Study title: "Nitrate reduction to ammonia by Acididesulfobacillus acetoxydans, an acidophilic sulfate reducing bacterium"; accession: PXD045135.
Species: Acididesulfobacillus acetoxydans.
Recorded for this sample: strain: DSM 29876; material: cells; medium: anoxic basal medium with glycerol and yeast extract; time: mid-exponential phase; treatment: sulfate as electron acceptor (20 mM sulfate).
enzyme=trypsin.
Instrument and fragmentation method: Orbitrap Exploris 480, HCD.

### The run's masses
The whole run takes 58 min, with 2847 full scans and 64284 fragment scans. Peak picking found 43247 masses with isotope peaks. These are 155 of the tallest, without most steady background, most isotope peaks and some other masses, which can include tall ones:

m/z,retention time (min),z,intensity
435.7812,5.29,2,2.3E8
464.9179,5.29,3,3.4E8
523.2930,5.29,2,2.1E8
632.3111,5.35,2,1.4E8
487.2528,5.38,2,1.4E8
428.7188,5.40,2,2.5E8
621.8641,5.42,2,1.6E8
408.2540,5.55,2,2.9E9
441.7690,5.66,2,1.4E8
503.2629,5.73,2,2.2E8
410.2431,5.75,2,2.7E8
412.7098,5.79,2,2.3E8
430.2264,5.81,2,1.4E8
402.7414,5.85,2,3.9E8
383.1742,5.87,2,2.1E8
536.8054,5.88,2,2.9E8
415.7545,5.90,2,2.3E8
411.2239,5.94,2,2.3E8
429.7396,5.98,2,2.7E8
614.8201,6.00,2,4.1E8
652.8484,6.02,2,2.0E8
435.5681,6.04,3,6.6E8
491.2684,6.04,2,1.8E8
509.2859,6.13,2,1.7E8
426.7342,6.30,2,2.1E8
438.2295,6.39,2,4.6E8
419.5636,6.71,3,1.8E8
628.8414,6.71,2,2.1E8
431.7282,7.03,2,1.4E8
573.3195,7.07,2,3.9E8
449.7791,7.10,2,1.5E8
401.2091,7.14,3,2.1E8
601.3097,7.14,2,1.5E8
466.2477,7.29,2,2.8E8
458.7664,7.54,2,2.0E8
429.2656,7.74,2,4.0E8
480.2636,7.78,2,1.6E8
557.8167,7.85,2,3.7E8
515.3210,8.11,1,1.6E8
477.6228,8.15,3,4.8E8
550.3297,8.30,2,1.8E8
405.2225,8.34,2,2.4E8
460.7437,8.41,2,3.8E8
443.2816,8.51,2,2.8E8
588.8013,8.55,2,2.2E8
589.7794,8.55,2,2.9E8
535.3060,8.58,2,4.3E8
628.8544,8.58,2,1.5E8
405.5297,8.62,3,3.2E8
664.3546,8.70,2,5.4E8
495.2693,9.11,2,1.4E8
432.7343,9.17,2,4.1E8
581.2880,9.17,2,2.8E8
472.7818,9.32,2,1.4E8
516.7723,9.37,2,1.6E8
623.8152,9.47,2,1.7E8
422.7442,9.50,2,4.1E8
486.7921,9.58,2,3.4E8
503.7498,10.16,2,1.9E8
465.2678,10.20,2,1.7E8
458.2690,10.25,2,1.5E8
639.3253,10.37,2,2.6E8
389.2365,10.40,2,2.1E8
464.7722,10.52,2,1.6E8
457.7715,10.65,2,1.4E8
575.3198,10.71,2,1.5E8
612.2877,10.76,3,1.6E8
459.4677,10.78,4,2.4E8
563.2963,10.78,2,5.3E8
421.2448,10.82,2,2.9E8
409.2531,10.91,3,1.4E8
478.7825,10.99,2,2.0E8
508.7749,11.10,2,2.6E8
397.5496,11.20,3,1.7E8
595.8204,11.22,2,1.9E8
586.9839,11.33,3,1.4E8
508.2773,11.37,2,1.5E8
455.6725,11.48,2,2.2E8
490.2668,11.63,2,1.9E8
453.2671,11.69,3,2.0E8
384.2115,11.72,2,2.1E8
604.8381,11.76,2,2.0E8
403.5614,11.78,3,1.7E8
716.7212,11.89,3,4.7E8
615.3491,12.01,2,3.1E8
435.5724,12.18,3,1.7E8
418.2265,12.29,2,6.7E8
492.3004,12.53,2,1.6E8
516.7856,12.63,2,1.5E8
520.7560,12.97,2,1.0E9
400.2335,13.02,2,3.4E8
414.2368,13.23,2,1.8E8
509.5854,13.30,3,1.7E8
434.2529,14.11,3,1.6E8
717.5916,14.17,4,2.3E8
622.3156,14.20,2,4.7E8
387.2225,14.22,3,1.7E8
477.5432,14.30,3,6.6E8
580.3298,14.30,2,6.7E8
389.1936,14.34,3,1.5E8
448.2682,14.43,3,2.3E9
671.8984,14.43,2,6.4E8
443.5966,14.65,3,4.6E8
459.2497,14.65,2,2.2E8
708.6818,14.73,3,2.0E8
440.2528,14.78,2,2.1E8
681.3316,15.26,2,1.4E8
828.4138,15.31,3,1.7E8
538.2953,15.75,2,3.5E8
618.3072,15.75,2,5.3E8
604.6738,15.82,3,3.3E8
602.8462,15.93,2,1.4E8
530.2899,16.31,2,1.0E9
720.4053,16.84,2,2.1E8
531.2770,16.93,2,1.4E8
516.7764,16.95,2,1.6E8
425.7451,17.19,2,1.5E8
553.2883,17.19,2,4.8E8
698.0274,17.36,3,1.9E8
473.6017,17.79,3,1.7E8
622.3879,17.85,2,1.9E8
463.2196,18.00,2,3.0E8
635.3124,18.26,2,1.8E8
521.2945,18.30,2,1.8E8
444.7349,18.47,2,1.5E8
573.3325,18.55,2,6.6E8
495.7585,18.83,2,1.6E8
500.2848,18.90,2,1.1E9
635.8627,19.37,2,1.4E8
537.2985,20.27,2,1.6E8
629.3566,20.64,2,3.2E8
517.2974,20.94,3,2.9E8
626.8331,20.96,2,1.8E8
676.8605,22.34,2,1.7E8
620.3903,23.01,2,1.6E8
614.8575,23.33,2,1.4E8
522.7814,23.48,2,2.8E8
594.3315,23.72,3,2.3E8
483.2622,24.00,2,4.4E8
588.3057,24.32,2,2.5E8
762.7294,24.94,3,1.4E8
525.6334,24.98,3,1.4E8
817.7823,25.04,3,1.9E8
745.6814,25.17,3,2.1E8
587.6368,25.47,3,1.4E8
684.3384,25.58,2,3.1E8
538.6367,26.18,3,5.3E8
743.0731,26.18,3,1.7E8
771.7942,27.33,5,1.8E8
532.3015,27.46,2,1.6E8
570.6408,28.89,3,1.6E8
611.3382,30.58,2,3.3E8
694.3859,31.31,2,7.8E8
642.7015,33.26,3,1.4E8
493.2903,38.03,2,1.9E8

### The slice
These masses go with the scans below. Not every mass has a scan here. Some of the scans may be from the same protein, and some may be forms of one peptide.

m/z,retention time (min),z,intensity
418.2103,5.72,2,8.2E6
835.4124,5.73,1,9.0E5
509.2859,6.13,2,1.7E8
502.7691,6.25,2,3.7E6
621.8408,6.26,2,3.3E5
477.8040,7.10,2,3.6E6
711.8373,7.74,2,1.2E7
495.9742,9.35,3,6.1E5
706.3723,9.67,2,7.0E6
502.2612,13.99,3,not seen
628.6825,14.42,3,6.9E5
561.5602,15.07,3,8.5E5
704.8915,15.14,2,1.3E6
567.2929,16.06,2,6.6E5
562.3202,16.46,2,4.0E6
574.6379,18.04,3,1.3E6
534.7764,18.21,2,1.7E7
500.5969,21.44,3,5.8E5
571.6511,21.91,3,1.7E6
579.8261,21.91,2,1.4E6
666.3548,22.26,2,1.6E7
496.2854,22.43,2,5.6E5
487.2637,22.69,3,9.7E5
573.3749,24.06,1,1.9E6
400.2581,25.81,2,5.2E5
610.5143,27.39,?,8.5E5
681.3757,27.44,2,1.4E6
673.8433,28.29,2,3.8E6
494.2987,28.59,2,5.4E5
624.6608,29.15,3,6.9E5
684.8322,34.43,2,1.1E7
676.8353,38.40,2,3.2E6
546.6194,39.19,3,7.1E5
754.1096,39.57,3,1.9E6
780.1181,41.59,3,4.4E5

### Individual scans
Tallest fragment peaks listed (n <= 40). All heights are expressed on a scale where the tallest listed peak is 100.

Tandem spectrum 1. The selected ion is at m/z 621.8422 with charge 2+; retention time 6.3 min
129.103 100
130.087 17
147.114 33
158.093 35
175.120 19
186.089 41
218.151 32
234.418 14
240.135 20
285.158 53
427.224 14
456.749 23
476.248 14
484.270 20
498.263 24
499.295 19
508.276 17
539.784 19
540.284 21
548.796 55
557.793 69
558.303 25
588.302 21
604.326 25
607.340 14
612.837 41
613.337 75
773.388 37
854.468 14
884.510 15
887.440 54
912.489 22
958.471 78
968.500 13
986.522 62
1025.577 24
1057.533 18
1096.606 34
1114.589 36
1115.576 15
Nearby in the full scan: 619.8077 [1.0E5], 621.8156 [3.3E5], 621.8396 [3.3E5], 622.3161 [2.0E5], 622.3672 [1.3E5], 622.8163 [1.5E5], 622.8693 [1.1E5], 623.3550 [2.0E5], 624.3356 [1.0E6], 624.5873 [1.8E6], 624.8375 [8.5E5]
Marked peaks:
y1 +K 147.114
y4 +PYT 508.276
y8 986.522
y9 +Q 1114.589
y9++ 557.793
b5 607.340
b8++ +QPY 498.263
b9++ +T 548.796
y1-H2O 129.103
y1-NH3 130.087
y8-H2O 968.500
b2-NH3 240.135
b9-H2O++ 539.784
prec-H2O++ 612.837
prec-NH3++ 613.337
b9-H2O++ 13C 540.284
Leading candidate: KQGHRQPYTK
Confidence: 0.95
Could also be: -
Source protein: Large ribosomal subunit protein bL21 (rplU, A0A8S0WKJ6)
Likely also present: NAVANGQNVEAR, 2+, precursor 621.82. Ions: y1 175.120, b2 186.089, b3 285.158, y7 773.388, y8 887.440, y9 958.471

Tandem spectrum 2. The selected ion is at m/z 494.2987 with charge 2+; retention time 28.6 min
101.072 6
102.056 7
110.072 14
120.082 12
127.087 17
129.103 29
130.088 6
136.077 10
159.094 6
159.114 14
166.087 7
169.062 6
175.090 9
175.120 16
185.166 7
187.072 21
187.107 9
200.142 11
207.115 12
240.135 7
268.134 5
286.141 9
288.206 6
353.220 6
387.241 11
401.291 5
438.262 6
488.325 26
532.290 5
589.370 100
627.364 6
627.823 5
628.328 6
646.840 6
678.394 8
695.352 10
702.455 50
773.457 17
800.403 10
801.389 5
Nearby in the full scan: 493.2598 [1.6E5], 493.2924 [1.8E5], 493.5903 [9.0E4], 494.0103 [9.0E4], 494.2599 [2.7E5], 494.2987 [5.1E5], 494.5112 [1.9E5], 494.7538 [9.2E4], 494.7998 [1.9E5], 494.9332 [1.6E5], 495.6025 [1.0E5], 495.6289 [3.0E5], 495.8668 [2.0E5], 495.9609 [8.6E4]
Marked peaks:
y1 +R 175.120
y2 +L 288.206
y3 +L 401.291
y4 +S 488.325
y5 +T 589.370
y6 +I 702.455
b2 +EG 187.072
b3 +V 286.141
b2-H2O 169.062
b3-H2O 268.134
a1 102.056
Leading candidate: EGVITSLLR
Confidence: 0.99
Could also be: -
Source protein: Acyl-CoA dehydrogenase member 9, mitochondrial (DEACI_1578, A0A8S0VX65)

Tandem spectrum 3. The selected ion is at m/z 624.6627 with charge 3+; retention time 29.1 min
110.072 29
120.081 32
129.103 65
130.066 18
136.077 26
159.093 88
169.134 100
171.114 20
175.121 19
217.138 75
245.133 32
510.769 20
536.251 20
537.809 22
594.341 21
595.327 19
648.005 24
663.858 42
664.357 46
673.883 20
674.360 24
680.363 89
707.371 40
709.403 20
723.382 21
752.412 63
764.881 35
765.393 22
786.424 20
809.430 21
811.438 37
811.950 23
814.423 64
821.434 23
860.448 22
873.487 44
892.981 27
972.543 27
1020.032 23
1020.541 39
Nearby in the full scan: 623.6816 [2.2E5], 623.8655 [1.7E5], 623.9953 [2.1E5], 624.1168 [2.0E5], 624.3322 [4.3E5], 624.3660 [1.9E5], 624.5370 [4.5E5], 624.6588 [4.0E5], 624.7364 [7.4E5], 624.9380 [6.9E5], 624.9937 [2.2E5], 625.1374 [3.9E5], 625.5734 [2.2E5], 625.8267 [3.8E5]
Marked peaks:
y7 873.487
y8 +V 972.543
y11++ +PEQ 663.858
y12++ +S 707.371
y13++ +D 764.881
y14++ +V 814.423
b2 +LM 245.133
y1-H2O 129.103
a2 217.138
y11++ 13C 664.357
Leading candidate: LMVDSPEQVAEELRQK
Confidence: 0.90
Could also be: -
Source protein: ACT domain-containing protein (DEACI_0826, A0A8S0Y464)

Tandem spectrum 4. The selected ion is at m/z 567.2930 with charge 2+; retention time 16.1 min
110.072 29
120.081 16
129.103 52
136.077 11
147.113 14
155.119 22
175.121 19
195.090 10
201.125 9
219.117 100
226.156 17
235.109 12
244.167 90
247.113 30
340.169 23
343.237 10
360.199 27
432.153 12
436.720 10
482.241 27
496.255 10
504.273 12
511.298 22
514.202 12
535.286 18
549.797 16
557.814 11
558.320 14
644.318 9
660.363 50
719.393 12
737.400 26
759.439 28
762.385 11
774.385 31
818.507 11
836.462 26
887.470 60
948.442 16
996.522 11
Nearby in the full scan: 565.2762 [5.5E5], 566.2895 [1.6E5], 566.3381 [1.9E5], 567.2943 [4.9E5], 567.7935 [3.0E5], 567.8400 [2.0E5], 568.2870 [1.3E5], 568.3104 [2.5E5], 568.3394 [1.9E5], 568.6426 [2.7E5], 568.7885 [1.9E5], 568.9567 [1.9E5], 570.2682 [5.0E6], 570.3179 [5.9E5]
Marked peaks:
y1 +K 147.113
y2 +P 244.167
y3 +V 343.237
y7 774.385
y8 +I 887.470
b2 +M(ox)V 247.113
b3 +I 360.199
y1-H2O 129.103
y2-H2O 226.156
a2 219.117
Leading candidate: M(ox)VINGEMVPK
Confidence: 0.99
Could also be: -
Source protein: tetrahydrofolate synthase (DEACI_0067, A0A8S0Y1E5)

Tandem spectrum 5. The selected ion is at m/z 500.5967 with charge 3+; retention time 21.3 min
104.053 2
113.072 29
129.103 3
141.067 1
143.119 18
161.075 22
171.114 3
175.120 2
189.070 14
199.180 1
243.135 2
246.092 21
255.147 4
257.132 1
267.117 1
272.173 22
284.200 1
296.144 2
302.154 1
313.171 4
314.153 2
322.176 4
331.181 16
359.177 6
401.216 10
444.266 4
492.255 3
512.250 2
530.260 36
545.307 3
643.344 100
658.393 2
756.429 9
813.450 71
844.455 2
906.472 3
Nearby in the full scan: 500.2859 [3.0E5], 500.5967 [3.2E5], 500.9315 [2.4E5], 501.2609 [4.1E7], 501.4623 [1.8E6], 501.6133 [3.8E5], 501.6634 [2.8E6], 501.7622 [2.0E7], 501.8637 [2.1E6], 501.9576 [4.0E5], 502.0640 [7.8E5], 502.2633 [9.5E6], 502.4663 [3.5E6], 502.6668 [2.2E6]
Marked peaks:
y1 +R 175.120
a2 267.117
imm(M) 104.053
Leading candidate: MYAVIETGGKQFR
Confidence: 0.55
Could also be: -
Source protein: Large ribosomal subunit protein bL21 (rplU, A0A8S0WKJ6), if the peptide is right
Likely also present: GMGILEEPR, 2+, precursor 501.26. Ions: b2 189.070, b3 246.092, y2 272.173, b4 359.177, y3 401.216, y4 530.260, y5 643.344, y6 756.429, y7 813.450

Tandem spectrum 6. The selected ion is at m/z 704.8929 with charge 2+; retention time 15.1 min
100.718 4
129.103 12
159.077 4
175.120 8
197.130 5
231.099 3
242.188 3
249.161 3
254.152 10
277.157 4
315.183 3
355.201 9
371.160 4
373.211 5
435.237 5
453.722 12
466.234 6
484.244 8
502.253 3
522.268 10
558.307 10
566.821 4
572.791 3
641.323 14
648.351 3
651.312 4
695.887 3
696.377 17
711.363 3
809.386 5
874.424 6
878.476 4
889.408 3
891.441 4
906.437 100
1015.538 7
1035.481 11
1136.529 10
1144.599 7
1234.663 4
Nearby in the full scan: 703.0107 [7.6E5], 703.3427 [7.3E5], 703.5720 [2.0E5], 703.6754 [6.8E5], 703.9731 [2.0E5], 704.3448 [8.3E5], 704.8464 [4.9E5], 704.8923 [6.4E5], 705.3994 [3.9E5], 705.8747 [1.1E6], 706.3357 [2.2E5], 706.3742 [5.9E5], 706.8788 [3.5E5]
Marked peaks:
y1 +R 175.120
y7 891.441
y9++ +LK 566.821
y10++ +Y 648.351
b2 +LY 277.157
b10 1234.663
y6-NH3 711.363
y7-NH3 874.424
y9-NH3++ 558.307
a2 249.161
prec-H2O++ 695.887
prec-NH3++ 696.377
Leading candidate: LYLKYGPNRER
Confidence: 0.90
Could also be: -
Source protein: Small ribosomal subunit protein uS8 (rpsH, A0A8S0Y202)
Likely also present: GTLTEPGTESPYR, 2+, precursor 704.34. Ions: b2 159.077, b4 373.211, y3 435.237, b5 502.253, y4 522.268, y5 651.312, y7 809.386, y8 906.437, y9 1035.481, y10 1136.529

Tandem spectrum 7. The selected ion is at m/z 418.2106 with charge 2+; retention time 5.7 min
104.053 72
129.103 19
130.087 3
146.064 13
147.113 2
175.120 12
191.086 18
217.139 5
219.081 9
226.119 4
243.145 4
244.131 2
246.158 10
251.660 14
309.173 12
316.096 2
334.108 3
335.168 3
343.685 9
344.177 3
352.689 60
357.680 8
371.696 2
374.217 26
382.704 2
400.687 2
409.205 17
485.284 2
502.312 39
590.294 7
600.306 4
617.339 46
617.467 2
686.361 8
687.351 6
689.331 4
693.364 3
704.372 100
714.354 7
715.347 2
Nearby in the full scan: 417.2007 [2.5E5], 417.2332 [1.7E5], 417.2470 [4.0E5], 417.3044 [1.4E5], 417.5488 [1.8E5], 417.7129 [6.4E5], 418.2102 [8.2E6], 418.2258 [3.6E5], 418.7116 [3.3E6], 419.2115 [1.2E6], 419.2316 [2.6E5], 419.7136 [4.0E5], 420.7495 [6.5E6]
Marked peaks:
y1 +R 175.120
y2 +A 246.158
y3 +Q 374.217
y4 +K 502.312
y4++ 251.660
y5 +D 617.339
y5++ 309.173
y6 +S 704.372
y6++ 352.689
b2 +MS 219.081
b3 +D 334.108
y4-NH3 485.284
y4-NH3++ 243.145
y6-H2O 686.361
y6-NH3 687.351
y6-H2O++ 343.685
y6-NH3++ 344.177
b3-H2O 316.096
a2 191.086
prec-H2O++ 409.205
internal DK 244.131
imm(M) 104.053
Leading candidate: MSDKQAR
Confidence: 0.99
Could also be: -
Source protein: Small ribosomal subunit protein uS8 (rpsH, A0A8S0Y202)

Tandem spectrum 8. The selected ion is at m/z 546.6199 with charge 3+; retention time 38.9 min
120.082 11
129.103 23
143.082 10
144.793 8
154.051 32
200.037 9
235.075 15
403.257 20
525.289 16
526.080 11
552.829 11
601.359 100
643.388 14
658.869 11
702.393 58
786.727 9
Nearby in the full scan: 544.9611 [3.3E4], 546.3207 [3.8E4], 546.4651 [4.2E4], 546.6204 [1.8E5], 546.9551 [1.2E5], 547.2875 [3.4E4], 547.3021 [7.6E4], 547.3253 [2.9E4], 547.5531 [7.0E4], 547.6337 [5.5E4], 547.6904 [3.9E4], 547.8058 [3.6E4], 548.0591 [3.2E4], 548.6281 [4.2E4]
Marked peaks:
y6++ 403.257
y9++ +IAD 552.829
y10++ +P 601.359
y11++ +D 658.869
y12++ +S 702.393
b2 +SM(ox) 235.075
imm(F) 120.082
Leading candidate: SM(ox)SDPIADFLTRIR
Confidence: 0.90
Could also be: -
Source protein: Small ribosomal subunit protein uS8 (rpsH, A0A8S0Y202)

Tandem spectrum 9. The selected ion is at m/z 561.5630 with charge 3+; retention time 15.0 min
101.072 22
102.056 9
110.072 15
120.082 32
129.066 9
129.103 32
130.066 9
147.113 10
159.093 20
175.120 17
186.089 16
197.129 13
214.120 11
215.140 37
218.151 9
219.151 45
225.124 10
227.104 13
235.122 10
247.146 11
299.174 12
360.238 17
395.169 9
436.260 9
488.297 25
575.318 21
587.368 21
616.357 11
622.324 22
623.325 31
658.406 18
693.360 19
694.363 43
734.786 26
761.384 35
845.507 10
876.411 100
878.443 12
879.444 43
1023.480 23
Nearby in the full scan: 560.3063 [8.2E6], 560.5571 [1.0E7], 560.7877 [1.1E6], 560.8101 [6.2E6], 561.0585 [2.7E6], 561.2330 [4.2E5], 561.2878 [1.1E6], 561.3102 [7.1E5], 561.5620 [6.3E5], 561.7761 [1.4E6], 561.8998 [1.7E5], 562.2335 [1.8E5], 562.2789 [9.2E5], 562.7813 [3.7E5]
Marked peaks: none
Leading candidate: no reliable match

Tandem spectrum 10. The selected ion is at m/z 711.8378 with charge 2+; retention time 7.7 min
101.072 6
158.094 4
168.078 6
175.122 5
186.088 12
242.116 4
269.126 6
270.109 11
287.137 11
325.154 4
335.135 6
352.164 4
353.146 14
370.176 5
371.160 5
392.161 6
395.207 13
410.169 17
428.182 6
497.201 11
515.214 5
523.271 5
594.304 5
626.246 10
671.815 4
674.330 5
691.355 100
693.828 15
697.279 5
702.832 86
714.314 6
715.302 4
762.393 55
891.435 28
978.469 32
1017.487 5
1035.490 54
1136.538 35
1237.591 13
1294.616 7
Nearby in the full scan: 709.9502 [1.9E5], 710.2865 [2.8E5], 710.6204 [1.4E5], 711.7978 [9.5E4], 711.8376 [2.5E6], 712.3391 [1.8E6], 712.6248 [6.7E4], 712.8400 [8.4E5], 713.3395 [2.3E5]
Marked peaks:
y1 +R 175.122
y3 +GY 395.207
y4 +Q 523.271
y5 +A 594.304
y6 +P 691.355
y7 +A 762.393
y8 +E 891.435
y9 +S 978.469
y10 +G 1035.490
y11 +T 1136.538
y12 +T 1237.591
y13 +G 1294.616
b2 +QG 186.088
b3 +T 287.137
y6-NH3 674.330
y10-H2O 1017.487
b2-H2O 168.078
b3-H2O 269.126
b3-NH3 270.109
b4-H2O 370.176
b4-NH3 371.160
b5-NH3 428.182
b6-NH3 515.214
b8-H2O 714.314
b8-NH3 715.302
a1 101.072
a2 158.094
prec-H2O++ 702.832
Leading candidate: QGTTGSEAPAQGYR
Confidence: 0.99
Could also be: -
Source protein: tetrahydrofolate synthase (DEACI_0067, A0A8S0Y1E5)

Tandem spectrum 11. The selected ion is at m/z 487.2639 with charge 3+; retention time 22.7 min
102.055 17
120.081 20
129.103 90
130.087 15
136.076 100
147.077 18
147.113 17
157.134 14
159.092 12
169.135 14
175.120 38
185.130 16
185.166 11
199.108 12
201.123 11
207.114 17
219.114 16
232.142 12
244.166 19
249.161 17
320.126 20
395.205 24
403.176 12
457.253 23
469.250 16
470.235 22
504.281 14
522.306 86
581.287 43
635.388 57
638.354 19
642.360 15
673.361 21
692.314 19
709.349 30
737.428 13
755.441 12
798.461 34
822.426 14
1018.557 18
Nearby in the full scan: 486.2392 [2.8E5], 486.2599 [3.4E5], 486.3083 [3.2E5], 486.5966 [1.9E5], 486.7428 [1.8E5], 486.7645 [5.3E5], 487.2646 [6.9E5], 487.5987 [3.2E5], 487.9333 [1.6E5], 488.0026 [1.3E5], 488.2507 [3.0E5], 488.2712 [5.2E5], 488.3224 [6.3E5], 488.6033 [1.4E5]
Marked peaks:
y1 +R 175.120
y2 +G 232.142
y3 +Y 395.205
y4 +W 581.287
y5 +Q 709.349
y6 +I 822.426
y8 +PV 1018.557
b2 +TP 199.108
b6 638.354
y5-NH3 692.314
imm(Y) 136.076
imm(W) 159.092
Leading candidate: TPDKPVIQWYGR
Confidence: 0.99
Could also be: -
Source protein: AMP-dependent synthetase/ligase (DEACI_1873, A0A8S0X500)

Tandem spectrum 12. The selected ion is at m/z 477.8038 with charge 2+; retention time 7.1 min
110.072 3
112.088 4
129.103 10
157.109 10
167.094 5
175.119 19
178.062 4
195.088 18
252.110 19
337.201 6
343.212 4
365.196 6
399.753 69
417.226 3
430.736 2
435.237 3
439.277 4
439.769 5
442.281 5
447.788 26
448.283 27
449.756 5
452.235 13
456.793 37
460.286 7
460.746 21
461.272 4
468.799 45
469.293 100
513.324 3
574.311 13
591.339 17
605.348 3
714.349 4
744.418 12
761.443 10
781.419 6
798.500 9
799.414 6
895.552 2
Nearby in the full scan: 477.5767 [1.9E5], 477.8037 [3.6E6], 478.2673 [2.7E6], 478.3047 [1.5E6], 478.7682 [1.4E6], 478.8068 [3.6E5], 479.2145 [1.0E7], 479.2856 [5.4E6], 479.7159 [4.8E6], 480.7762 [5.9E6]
Marked peaks:
y1 +R 175.119
y4 +PGL 442.281
y6++ +SR 343.212
y7 +I 798.500
y7++ 399.753
b4 513.324
y1-H2O 157.109
prec-H2O++ 468.799
prec-NH3++ 469.293
imm(R-NH3) 112.088
Leading candidate: RISRPGLR
Confidence: 0.95
Could also be: -
Source protein: Small ribosomal subunit protein uS8 (rpsH, A0A8S0Y202)
Likely also present: GHGIPYRR, 2+, precursor 478.27. Ions: b2 195.088, b3 252.110, b4 365.196, y4 591.339, y6 761.443, b7 781.419

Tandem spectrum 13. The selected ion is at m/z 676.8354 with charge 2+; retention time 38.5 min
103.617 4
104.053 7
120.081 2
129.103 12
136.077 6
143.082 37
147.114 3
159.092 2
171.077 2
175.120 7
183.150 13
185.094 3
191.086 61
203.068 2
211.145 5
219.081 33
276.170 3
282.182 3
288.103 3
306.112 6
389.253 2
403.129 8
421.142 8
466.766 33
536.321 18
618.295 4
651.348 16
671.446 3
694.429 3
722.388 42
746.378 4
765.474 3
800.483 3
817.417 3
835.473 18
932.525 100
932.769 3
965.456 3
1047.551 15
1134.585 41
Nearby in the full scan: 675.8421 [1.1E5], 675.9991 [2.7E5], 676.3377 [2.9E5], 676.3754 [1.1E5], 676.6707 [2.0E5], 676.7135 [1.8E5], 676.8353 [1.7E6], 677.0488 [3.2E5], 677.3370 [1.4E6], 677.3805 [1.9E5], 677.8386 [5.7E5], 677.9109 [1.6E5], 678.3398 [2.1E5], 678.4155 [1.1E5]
Marked peaks:
y1 +R 175.120
y2 +T 276.170
y3 +L 389.253
y4 +F 536.321
y5 +D 651.348
y6 +A 722.388
y7 +I 835.473
y8 +P 932.525
y8++ 466.766
y9 +D 1047.551
y10 +S 1134.585
b2 +SM 219.081
b3 +S 306.112
b4 +D 421.142
b3-H2O 288.103
b4-H2O 403.129
a2 191.086
internal PI-CO 183.150
internal SD 203.068
internal PI 211.145
internal PIA 282.182
imm(M) 104.053
imm(F) 120.081
Leading candidate: SMSDPIADFLTR
Confidence: 0.99
Could also be: -
Source protein: Small ribosomal subunit protein uS8 (rpsH, A0A8S0Y202)

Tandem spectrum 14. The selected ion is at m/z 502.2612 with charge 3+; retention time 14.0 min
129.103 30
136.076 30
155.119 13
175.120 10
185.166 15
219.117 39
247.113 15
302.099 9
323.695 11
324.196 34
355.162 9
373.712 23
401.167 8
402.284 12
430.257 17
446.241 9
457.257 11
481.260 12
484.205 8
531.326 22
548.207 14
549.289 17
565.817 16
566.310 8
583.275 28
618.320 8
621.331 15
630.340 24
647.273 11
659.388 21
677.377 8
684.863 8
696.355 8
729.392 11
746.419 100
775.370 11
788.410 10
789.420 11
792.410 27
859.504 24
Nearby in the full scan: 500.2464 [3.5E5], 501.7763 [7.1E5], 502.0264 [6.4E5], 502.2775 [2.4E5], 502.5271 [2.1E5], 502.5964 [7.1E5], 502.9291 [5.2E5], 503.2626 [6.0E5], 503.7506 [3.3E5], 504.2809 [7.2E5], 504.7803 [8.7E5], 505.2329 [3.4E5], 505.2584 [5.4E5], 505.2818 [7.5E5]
Marked peaks:
y4 481.260
y5 +H 618.320
imm(Y) 136.076
Leading candidate: TVAESISAAGHYVVT
Confidence: 0.60
Could also be: -
Source protein: Acyl-CoA dehydrogenase member 9, mitochondrial (DEACI_1775, A0A8S0WFK1), if the peptide is right

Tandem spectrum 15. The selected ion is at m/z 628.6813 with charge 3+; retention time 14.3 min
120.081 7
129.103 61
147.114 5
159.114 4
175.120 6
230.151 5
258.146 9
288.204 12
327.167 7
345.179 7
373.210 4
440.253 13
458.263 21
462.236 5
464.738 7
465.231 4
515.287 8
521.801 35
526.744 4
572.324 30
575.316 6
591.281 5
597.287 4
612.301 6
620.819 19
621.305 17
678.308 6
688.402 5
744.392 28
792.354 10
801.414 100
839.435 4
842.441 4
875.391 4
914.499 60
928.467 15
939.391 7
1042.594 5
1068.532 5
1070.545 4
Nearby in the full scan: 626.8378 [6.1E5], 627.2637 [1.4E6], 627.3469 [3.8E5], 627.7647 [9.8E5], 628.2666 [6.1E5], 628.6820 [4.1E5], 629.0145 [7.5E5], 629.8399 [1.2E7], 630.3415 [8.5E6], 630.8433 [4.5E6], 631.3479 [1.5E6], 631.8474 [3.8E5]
Marked peaks:
y1 +K 147.114
y6 575.316
y7 +I 688.402
y10 +PEK 1042.594
y10++ 521.801
b8 842.441
b10 +PE 1068.532
y1-H2O 129.103
Leading candidate: LAEVRGESPEKIASQAAK
Confidence: 0.90
Could also be: -
Source protein: Tat-linked quality control protein TatD (DEACI_0506, A0A8S0WE54)

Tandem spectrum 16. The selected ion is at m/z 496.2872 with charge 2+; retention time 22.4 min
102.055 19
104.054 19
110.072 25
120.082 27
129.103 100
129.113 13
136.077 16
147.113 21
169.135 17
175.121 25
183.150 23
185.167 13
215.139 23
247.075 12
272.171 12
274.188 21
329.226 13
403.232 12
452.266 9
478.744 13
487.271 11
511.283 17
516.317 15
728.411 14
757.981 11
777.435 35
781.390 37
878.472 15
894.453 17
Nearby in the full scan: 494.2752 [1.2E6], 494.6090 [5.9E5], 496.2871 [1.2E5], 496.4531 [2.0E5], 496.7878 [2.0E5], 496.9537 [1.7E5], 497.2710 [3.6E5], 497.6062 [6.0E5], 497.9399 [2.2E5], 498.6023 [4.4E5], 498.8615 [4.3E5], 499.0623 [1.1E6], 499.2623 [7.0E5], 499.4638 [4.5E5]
Marked peaks:
y1 +R 175.121
y3 +VE 403.232
y4 +I 516.317
y6 +NF 777.435
y7 +T 878.472
b2 +LT 215.139
prec-H2O++ 487.271
imm(E) 102.055
imm(F) 120.082
imm(R) 129.113
Leading candidate: LTNFIVER
Confidence: 0.90
Could also be: -
Source protein: Acyl-CoA dehydrogenase member 9, mitochondrial (DEACI_1578, A0A8S0VX65)

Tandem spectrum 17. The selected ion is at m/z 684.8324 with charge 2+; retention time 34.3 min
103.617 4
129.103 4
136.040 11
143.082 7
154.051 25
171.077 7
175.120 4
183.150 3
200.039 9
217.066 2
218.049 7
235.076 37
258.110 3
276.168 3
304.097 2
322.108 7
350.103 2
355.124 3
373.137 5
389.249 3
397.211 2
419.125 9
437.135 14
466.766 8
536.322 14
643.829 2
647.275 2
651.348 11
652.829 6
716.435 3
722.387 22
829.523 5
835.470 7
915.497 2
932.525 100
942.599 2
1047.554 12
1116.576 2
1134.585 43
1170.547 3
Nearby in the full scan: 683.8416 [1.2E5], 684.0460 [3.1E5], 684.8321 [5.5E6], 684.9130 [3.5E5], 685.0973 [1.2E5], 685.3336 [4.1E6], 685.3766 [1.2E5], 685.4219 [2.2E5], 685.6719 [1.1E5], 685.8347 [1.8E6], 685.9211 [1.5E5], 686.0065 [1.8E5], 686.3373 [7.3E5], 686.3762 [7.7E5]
Relative to scan 13, the neutral mass is about 15.99 Da heavier. The peaks in common include that scan's y4, y5, y6, y7, y8, y8++, y9 and y10. Moved by the same mass: scan 13's b2 to 235.076, b3 to 322.108, b4 to 437.135.
Marked peaks:
y1 +R 175.120
y2 +T 276.168
y3 +L 389.249
y4 +F 536.322
y5 +D 651.348
y6 +A 722.387
y7 +I 835.470
y8 +P 932.525
y8++ 466.766
y9 +D 1047.554
y10 +S 1134.585
b2 +SM(ox) 235.076
b3 +S 322.108
b4 +D 437.135
b6 +PI 647.275
y8-NH3 915.497
y10-H2O 1116.576
b2-CH4SO 171.077
b2-H2O 217.066
b3-CH4SO 258.110
b3-H2O 304.097
b4-CH4SO 373.137
b4-H2O 419.125
prec-CH4SO++ 652.829
internal M(ox)SD 350.103
internal DPIA 397.211
Leading candidate: SM(ox)SDPIADFLTR
Confidence: 0.99
Could also be: -
Source protein: Small ribosomal subunit protein uS8 (rpsH, A0A8S0Y202)

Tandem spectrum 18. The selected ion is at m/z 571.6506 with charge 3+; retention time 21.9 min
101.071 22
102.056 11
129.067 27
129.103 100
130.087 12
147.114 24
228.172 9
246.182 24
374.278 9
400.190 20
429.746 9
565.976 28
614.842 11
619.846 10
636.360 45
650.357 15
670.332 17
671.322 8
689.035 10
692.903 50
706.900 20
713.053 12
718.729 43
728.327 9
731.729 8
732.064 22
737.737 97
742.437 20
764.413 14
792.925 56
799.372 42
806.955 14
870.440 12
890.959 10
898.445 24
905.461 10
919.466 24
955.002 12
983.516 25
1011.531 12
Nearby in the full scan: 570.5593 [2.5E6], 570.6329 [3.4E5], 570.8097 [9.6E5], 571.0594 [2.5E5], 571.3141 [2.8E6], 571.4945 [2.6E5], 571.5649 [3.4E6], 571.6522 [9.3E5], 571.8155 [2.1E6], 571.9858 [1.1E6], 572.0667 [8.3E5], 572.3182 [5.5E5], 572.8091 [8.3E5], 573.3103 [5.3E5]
Marked peaks:
y7++ 429.746
y10++ +LQE 614.842
y11++ +A 650.357
y12++ +L 706.900
y13++ +D 764.413
y14++ +G 792.925
prec-NH3+++ 565.976
imm(Q) 101.071
imm(E) 102.056
Leading candidate: KGDLALQEGLERVER
Confidence: 0.90
Could also be: -
Source protein: Acyl-CoA dehydrogenase member 9, mitochondrial (DEACI_1775, A0A8S0WFK1)
Likely also present: AGGERAQEVLNQAREEAVKVK, 4+, precursor 571.31. Ions: b2 129.067, y1 147.114, y2 246.182, y3 374.278, b7 670.332, b8 799.372, b9 898.445, b10 1011.531

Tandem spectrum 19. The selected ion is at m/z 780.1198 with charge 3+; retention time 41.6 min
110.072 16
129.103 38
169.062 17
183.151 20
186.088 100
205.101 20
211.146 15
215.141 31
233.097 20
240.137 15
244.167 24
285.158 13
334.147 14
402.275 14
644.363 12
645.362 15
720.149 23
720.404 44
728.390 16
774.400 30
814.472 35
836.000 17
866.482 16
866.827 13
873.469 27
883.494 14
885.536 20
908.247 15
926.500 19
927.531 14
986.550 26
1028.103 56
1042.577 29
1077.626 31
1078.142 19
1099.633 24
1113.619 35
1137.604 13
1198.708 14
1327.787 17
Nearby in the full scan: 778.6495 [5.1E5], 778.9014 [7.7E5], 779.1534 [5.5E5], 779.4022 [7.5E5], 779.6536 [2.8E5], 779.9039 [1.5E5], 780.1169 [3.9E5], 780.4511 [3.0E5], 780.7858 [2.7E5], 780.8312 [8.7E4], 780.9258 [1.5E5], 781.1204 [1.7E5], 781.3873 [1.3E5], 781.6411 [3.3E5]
Marked peaks:
y4 402.275
y6 +QD 645.362
y7 +E 774.400
y8 +V 873.469
y9 +L 986.550
y10 +L 1099.633
y11 +V 1198.708
b2 +AN 186.088
b3 +V 285.158
b9 883.494
y1-H2O 129.103
b2-NH3 169.062
Leading candidate: ANVGDIVTIEKVLLVEQDGVVK
Confidence: 0.90
Could also be: -
Source protein: Large ribosomal subunit protein bL21 (rplU, A0A8S0WKJ6)

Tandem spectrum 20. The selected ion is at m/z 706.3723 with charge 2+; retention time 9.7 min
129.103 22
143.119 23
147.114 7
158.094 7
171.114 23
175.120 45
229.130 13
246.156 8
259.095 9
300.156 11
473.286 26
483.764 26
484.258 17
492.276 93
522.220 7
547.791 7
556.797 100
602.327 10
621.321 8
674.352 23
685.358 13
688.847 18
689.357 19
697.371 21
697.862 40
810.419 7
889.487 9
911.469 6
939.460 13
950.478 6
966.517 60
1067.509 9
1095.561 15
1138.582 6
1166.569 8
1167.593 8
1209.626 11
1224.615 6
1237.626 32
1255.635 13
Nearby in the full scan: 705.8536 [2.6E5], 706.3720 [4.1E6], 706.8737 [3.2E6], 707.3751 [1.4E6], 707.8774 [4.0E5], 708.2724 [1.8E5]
Marked peaks:
y1 +R 175.120
y2 +A 246.156
y5 +AGV 473.286
y6 +E 602.327
y9++ +PQR 492.276
y10++ +E 556.797
y11++ +E 621.321
b2 +GL 171.114
b3 +E 300.156
b7 810.419
b8 +E 939.460
b10 +AG 1067.509
b12 +VA 1237.626
y1-NH3 158.094
y2-NH3 229.130
y9-NH3 966.517
y9-NH3++ 483.764
y10-NH3 1095.561
y10-H2O++ 547.791
y11-NH3 1224.615
a2 143.119
a8 911.469
a12 1209.626
prec-H2O++ 697.371
prec-NH3++ 697.862
internal EE 259.095
Leading candidate: GLEEPQREAGVAR
Confidence: 0.99
Could also be: -
Source protein: tetrahydrofolate synthase (DEACI_0067, A0A8S0Y1E5)

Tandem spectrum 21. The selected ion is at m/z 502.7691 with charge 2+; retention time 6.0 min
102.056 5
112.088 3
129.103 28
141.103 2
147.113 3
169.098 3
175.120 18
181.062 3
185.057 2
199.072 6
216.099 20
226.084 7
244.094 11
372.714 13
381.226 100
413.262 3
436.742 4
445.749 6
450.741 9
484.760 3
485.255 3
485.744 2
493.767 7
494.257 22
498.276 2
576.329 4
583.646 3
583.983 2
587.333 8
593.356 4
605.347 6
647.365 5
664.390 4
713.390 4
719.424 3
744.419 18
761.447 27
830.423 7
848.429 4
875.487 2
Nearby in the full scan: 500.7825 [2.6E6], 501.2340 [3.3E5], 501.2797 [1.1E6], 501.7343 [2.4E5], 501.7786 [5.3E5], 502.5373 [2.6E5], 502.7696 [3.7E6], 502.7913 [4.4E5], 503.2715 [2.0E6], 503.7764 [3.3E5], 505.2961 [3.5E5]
Marked peaks:
y1 +R 175.120
y4 +YVR 593.356
y5 +A 664.390
y6 +P 761.447
y6++ 381.226
y7++ +E 445.749
b2 +NE 244.094
b7 830.423
y3-NH3 413.262
y4-NH3 576.329
y5-NH3 647.365
y6-NH3 744.419
y6-NH3++ 372.714
y7-H2O++ 436.742
b2-H2O 226.084
a2 216.099
prec-H2O++ 493.767
prec-NH3++ 494.257
internal PA-CO 141.103
internal PA 169.098
internal PAYVR 587.333
imm(E) 102.056
imm(R-NH3) 112.088
Leading candidate: NEPAYVRR
Confidence: 0.99
Could also be: -
Source protein: Tat-linked quality control protein TatD (DEACI_0506, A0A8S0WE54)

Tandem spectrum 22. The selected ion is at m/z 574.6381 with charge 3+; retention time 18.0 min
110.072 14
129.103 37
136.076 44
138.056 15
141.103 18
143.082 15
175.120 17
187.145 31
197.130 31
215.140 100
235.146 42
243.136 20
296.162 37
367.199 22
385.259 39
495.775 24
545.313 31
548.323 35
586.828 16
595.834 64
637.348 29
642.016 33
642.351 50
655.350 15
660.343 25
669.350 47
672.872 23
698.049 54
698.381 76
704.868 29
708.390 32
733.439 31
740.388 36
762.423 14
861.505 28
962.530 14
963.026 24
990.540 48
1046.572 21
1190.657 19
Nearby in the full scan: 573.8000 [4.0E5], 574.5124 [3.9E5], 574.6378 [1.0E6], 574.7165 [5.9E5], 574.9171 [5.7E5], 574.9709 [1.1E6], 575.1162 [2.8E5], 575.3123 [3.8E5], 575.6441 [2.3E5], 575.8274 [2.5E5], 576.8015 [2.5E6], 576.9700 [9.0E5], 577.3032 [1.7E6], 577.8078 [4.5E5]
Marked peaks:
y1 +R 175.120
y3 +PL 385.259
y4 +Y 548.323
y6 +GK 733.439
y7 +Q 861.505
y8 +E 990.540
y8++ 495.775
y9++ +V 545.313
y10 +T 1190.657
y10++ 595.834
y11++ +M(ox) 669.350
y12++ +A 704.868
y13++ +A 740.388
b2 +EL 243.136
y10-H2O++ 586.828
y11-CH4SO++ 637.348
y11-H2O++ 660.343
y12-CH4SO++ 672.872
y13-CH4SO++ 708.390
b3-H2O 296.162
b4-H2O 367.199
a2 215.140
internal AA 143.082
imm(Y) 136.076
Leading candidate: ELAAM(ox)TVEQGKYPLR
Confidence: 0.99
Could also be: -
Source protein: Acyl-CoA dehydrogenase member 9, mitochondrial (DEACI_1578, A0A8S0VX65)

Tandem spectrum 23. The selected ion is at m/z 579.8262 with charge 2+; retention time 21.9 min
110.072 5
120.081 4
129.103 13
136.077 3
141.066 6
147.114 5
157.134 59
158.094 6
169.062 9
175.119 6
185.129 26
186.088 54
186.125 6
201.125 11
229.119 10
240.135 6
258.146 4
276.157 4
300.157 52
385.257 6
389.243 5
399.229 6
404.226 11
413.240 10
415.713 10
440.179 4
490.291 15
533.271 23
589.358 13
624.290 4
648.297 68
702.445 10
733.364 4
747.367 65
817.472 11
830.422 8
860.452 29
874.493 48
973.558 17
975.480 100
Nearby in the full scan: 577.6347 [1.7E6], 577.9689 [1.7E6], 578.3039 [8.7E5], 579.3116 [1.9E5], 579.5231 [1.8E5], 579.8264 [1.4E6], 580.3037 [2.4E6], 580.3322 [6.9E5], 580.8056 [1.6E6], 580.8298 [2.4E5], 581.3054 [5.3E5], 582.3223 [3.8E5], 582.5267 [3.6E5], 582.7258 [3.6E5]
Marked peaks:
y1 +K 147.114
y2 +E 276.157
y3 +I 389.243
y4 +T 490.291
y5 +V 589.358
y6 +I 702.445
y7 +D 817.472
y8 +G 874.493
y9 +V 973.558
b2 +AN 186.088
y1-H2O 129.103
y2-H2O 258.146
b2-NH3 169.062
b5-NH3 440.179
a2 158.094
Leading candidate: ANVGDIVTIEK
Confidence: 0.99
Could also be: -
Source protein: Large ribosomal subunit protein bL21 (rplU, A0A8S0WKJ6)
Likely also present: AIDLVDEAASR, 2+, precursor 580.30. Ions: y1 175.119, b2 185.129, b3 300.157, y4 404.226, b4 413.240, y5 533.271, y6 648.297, y7 747.367, y8 860.452, y9 975.480

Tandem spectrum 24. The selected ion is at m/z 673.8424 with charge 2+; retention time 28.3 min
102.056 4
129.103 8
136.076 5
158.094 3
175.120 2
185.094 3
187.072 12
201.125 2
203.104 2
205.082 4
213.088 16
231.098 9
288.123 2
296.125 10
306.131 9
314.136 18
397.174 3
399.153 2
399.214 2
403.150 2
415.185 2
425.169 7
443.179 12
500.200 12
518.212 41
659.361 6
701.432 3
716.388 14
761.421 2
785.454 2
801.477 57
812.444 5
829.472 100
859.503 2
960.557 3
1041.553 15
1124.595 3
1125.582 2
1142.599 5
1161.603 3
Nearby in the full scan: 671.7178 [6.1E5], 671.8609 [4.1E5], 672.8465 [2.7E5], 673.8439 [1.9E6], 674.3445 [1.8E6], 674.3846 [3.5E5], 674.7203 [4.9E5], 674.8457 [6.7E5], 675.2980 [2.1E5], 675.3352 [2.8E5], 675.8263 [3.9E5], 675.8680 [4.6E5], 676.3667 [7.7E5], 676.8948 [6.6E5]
Marked peaks:
y2 +EG 205.082
y3 +T 306.131
y5 +PD 518.212
y11 1161.603
b4 399.214
b6 +LF 659.361
b7 +G 716.388
b8 +I 829.472
b10 +PD 1041.553
b11 +T 1142.599
y2-H2O 187.072
y3-H2O 288.123
y4-H2O 403.150
y5-H2O 500.200
b8-NH3 812.444
b11-H2O 1124.595
b11-NH3 1125.582
a2 158.094
a8 801.477
internal PD-CO 185.094
internal TE-CO 203.104
internal PD 213.088
internal TE 231.098
internal PDT-H2O 296.125
internal PDT 314.136
internal PDTE 443.179
imm(E) 102.056
Leading candidate: NAGRLFGIPDTEG
Confidence: 0.99
Could also be: -
Source protein: Tat-linked quality control protein TatD (DEACI_0506, A0A8S0WE54)

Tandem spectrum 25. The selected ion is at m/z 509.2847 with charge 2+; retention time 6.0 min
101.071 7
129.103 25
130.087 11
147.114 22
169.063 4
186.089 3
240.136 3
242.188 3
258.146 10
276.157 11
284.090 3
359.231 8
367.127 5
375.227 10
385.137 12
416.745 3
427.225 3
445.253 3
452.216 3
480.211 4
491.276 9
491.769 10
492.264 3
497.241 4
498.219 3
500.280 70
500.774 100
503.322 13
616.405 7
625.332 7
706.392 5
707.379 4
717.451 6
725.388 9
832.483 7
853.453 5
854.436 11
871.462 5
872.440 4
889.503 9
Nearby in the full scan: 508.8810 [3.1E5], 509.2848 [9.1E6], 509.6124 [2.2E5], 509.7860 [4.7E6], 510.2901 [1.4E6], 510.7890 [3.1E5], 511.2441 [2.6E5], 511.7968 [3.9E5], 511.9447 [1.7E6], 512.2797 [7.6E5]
Marked peaks:
y1 +K 147.114
y2 +E 276.157
y3 +V 375.227
y4 +K 503.322
y5 +L 616.405
y6 +T 717.451
y6++ 359.231
y7 +D 832.483
y7++ 416.745
y8 +G 889.503
y8++ 445.253
b2 +QG 186.089
b8 871.462
y1-H2O 129.103
y1-NH3 130.087
y2-H2O 258.146
b2-NH3 169.063
b3-NH3 284.090
b4-NH3 385.137
b5-H2O 497.241
b5-NH3 498.219
b6-H2O 625.332
b7-NH3 725.388
b8-H2O 853.453
b8-NH3 854.436
b8-H2O++ 427.225
a1 101.071
prec-H2O++ 500.280
prec-NH3++ 500.774
internal LK 242.188
Leading candidate: QGDTLKVEK
Confidence: 0.99
Could also be: -
Source protein: Large ribosomal subunit protein bL21 (rplU, A0A8S0WKJ6)

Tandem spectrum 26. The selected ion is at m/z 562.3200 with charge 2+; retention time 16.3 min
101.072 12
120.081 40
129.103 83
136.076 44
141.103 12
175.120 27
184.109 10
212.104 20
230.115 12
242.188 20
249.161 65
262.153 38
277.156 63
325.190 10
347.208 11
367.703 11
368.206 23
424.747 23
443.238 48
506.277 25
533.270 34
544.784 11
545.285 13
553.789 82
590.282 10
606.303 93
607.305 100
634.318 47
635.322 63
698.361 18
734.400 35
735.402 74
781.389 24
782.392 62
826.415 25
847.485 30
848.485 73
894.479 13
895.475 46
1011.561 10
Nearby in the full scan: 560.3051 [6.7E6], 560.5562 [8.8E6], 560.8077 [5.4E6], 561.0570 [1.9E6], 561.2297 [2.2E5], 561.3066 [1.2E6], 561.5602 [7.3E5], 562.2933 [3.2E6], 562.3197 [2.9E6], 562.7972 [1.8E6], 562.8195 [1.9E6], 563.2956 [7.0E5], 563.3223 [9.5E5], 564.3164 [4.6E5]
Compared with scan 6, this peptide measures about 285.15 Da lighter. The peaks in common include scan 6's b2 and y1. Shifted by that mass: that scan's y7 to 606.303 (y5 here).
Marked peaks:
y1 +R 175.120
y4 +GPN 443.238
y5 +Y 606.303
y6 +K 734.400
y6++ 367.703
y7 +L 847.485
b2 +LY 277.156
y3-H2O 368.206
a2 249.161
imm(Y) 136.076
Leading candidate: LYLKYGPNR
Confidence: 0.99
Could also be: -
Source protein: Small ribosomal subunit protein uS8 (rpsH, A0A8S0Y202)
Likely also present: QTLFTGEATR, 2+, precursor 562.29. Ions: b2 230.115, y3 347.208, y5 533.270, y6 634.318, y7 781.389, y8 894.479

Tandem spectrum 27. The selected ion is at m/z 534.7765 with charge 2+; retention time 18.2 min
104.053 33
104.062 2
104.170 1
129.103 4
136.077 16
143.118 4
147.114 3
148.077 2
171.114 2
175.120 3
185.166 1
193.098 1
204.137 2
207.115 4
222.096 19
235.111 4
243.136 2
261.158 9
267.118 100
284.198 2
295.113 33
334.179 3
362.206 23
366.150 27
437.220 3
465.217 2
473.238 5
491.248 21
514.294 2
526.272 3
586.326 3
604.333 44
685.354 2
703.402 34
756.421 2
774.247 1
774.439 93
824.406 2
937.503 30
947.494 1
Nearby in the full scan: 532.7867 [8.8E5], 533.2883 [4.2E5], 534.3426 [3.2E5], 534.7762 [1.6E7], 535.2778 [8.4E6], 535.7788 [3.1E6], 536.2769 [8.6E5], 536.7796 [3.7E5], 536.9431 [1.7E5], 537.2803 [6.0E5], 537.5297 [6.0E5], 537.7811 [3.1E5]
Marked peaks:
y1 +K 147.114
y2 +G 204.137
y3 +G 261.158
y4 +T 362.206
y5 +E 491.248
y6 +I 604.333
y7 +V 703.402
y8 +A 774.439
y9 +Y 937.503
b2 +MY 295.113
b3 +A 366.150
b4 +V 465.217
y1-H2O 129.103
y5-H2O 473.238
y6-H2O 586.326
y8-H2O 756.421
a2 267.118
internal AV-CO 143.118
internal AV 171.114
internal YA-CO 207.115
internal YA 235.111
internal IE 243.136
internal AVI 284.198
internal YAV 334.179
imm(M) 104.053
imm(Y) 136.077
Leading candidate: MYAVIETGGK
Confidence: 0.99
Could also be: -
Source protein: Large ribosomal subunit protein bL21 (rplU, A0A8S0WKJ6)

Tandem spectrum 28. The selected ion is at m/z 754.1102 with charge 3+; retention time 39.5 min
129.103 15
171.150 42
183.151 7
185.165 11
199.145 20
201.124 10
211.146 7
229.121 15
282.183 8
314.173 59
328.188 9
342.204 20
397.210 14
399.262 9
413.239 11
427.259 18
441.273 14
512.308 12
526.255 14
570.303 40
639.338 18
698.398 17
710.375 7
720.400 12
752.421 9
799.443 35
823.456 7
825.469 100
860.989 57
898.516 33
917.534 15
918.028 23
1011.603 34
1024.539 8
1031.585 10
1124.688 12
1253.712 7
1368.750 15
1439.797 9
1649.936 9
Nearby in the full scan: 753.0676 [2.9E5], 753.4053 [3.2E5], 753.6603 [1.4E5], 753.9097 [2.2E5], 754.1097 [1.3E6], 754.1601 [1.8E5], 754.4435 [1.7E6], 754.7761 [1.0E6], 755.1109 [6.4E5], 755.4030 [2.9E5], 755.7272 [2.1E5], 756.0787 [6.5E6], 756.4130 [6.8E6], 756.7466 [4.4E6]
Marked peaks:
y5 570.303
y6 +K 698.398
y7 +T 799.443
y8 +V 898.516
y9 +I 1011.603
y10 +I 1124.688
y11 +E 1253.712
y12 +D 1368.750
y13 +A 1439.797
y13++ 720.400
y15 +PL 1649.936
y15++ 825.469
y16++ +A 860.989
y17++ +L 917.534
y19++ +DL 1031.585
b2 +VV 199.145
b3 +D 314.173
b4 +L 427.259
a2 171.150
a4 399.262
internal PL-CO 183.151
internal VT 201.124
internal PL 211.146
internal DL 229.121
internal LAP 282.183
internal VDL 328.188
internal DLL 342.204
internal PLAD 397.210
internal DLLA 413.239
internal VDLL 441.273
internal PLADE 526.255
internal PLADEI 639.338
y17++ 13C 918.028
Leading candidate: VVDLLAPLADEIIVTKPNSPR
Confidence: 0.99
Could also be: -
Source protein: tetrahydrofolate synthase (DEACI_0067, A0A8S0Y1E5)

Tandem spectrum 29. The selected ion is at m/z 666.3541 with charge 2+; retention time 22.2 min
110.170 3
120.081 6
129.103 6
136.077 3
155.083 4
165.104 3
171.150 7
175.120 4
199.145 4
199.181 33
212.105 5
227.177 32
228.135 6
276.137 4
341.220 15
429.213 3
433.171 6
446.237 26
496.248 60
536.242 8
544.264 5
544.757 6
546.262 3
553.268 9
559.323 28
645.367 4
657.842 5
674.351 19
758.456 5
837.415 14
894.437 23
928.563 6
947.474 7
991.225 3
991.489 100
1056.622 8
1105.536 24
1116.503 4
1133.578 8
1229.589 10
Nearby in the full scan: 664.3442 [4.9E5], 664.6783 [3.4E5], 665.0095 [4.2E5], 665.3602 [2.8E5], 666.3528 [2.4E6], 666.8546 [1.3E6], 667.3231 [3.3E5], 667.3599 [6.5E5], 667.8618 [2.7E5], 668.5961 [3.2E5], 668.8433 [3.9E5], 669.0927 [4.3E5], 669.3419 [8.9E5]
Marked peaks:
y1 +R 175.120
y4 +PSS 446.237
y5 +L 559.323
y6 +D 674.351
y7 +Y 837.415
y8 +G 894.437
y9 +P 991.489
y9++ 496.248
y10 +N 1105.536
y10++ 553.268
b2 +IL 227.177
b3 +N 341.220
y4-NH3 429.213
y10-H2O++ 544.264
y10-NH3++ 544.757
a2 199.181
prec-NH3++ 657.842
internal PG 155.083
internal NP 212.105
internal LN 228.135
internal PGYD 433.171
internal PGYDL 546.262
imm(Y) 136.077
Leading candidate: ILNPGYDLPSSR
Confidence: 0.99
Could also be: -
Source protein: Tat-linked quality control protein TatD (DEACI_0506, A0A8S0WE54)

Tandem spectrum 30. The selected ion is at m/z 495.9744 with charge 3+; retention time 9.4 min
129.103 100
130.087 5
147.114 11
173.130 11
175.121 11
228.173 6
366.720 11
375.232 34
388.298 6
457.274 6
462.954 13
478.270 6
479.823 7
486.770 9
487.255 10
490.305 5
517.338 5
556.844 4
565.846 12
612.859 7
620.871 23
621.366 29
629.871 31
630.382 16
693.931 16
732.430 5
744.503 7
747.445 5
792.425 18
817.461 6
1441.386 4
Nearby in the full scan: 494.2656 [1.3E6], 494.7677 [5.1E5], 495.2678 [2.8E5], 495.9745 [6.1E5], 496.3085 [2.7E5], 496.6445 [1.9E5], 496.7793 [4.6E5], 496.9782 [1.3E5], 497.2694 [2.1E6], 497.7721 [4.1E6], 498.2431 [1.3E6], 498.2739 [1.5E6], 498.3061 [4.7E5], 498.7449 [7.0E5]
Marked peaks:
y1 +K 147.114
y3 +KL 388.298
y4 +E 517.338
y6 +KV 744.503
y8++ +TL 479.823
y10++ +GD 565.846
y11++ +Q 629.871
y12++ +K 693.931
y12+++ 462.954
b2 +VK 228.173
y1-H2O 129.103
y1-NH3 130.087
y10-H2O++ 556.844
y11-H2O++ 620.871
y11-NH3++ 621.366
prec-NH3+++ 490.305
Leading candidate: VKQGDTLKVEKLK
Confidence: 0.99
Could also be: -
Source protein: Large ribosomal subunit protein bL21 (rplU, A0A8S0WKJ6)

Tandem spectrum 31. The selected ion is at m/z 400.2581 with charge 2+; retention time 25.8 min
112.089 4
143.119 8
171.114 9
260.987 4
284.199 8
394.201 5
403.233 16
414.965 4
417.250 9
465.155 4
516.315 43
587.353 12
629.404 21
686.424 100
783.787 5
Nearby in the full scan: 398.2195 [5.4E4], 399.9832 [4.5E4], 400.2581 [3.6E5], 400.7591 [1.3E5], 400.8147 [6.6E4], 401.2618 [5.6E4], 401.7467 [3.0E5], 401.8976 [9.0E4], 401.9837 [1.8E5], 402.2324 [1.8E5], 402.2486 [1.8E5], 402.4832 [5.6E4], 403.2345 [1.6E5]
Marked peaks:
y3 +ERV 403.233
y4 +L 516.315
y5 +L 629.404
y6 +G 686.424
b2 +LG 171.114
b3 +L 284.199
a2 143.119
imm(R-NH3) 112.089
Leading candidate: LGLLERV
Confidence: 0.95
Could also be: -
Source protein: Aldehyde ferredoxin oxidoreductase, domain 2 (DEACI_3336, A0A8S0XZY4)

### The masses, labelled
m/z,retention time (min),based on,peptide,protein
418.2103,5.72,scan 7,MSDKQAR,rpsH
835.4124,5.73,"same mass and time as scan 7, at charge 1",MSDKQAR,rpsH
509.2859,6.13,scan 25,QGDTLKVEK,rplU
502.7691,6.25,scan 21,NEPAYVRR,Tat-linked quality control protein TatD (A0A8S0WE54)
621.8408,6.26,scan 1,KQGHRQPYTK,rplU
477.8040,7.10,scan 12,RISRPGLR,rpsH
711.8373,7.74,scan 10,QGTTGSEAPAQGYR,tetrahydrofolate synthase (A0A8S0Y1E5)
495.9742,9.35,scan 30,VKQGDTLKVEKLK,rplU
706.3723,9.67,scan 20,GLEEPQREAGVAR,tetrahydrofolate synthase (A0A8S0Y1E5)
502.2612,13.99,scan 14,TVAESISAAGHYVVT (uncertain),"Acyl-CoA dehydrogenase member 9, mitochondrial (A0A8S0WFK1), if the peptide is right"
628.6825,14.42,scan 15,LAEVRGESPEKIASQAAK,Tat-linked quality control protein TatD (A0A8S0WE54)
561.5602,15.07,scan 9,unknown,-
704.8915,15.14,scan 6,LYLKYGPNRER,rpsH
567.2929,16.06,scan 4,M(ox)VINGEMVPK,tetrahydrofolate synthase (A0A8S0Y1E5)
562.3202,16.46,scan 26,LYLKYGPNR,rpsH
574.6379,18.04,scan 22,ELAAM(ox)TVEQGKYPLR,"Acyl-CoA dehydrogenase member 9, mitochondrial (A0A8S0VX65)"
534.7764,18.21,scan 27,MYAVIETGGK,rplU
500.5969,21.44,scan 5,MYAVIETGGKQFR (uncertain),"rplU, if the peptide is right"
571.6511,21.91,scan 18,KGDLALQEGLERVER,"Acyl-CoA dehydrogenase member 9, mitochondrial (A0A8S0WFK1)"
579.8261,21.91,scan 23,ANVGDIVTIEK,rplU
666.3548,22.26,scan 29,ILNPGYDLPSSR,Tat-linked quality control protein TatD (A0A8S0WE54)
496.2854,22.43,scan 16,LTNFIVER,"Acyl-CoA dehydrogenase member 9, mitochondrial (A0A8S0VX65)"
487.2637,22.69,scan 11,TPDKPVIQWYGR,AMP-dependent synthetase/ligase (A0A8S0X500)
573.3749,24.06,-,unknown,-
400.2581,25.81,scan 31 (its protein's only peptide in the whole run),LGLLERV,"Aldehyde ferredoxin oxidoreductase, domain 2 (A0A8S0XZY4) (rests on one peptide)"
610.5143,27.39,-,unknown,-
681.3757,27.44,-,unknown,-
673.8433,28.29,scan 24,NAGRLFGIPDTEG,Tat-linked quality control protein TatD (A0A8S0WE54)
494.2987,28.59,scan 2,EGVITSLLR,"Acyl-CoA dehydrogenase member 9, mitochondrial (A0A8S0VX65)"
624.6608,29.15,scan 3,LMVDSPEQVAEELRQK,ACT domain-containing protein (A0A8S0Y464)
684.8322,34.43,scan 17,SM(ox)SDPIADFLTR,rpsH
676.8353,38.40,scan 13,SMSDPIADFLTR,rpsH
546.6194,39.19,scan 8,SM(ox)SDPIADFLTRIR,rpsH
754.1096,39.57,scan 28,VVDLLAPLADEIIVTKPNSPR,tetrahydrofolate synthase (A0A8S0Y1E5)
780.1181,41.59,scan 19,ANVGDIVTIEKVLLVEQDGVVK,rplU

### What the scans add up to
- Scans 1, 19, 23, 25, 27 and 30: 6 peptides of Large ribosomal subunit protein bL21 (rplU, A0A8S0WKJ6). These scans cover residues 1-10, 14-48 and 86-95 of its 103 residues. Scan 5 may belong here too.
- Scans 2, 16 and 22: 3 peptides of Acyl-CoA dehydrogenase member 9, mitochondrial (DEACI_1578, A0A8S0VX65). These scans cover residues 61-69, 203-210 and 579-593 of its 593 residues.
- Scans 4, 10, 20 and 28: 4 peptides of tetrahydrofolate synthase (DEACI_0067, A0A8S0Y1E5). These scans cover residues 26-38, 50-63, 202-211 and 469-489 of its 574 residues.
- Scans 6, 7, 8, 12, 13, 17 and 26: 6 peptides of Small ribosomal subunit protein uS8 (rpsH, A0A8S0Y202). These scans cover residues 2-15, 62-72, 79-86 and 113-119 of its 132 residues.
- Scans 15, 21, 24 and 29: 4 peptides of Tat-linked quality control protein TatD (DEACI_0506, A0A8S0WE54). These scans cover residues 33-44, 216-223 and 228-258 of its 258 residues.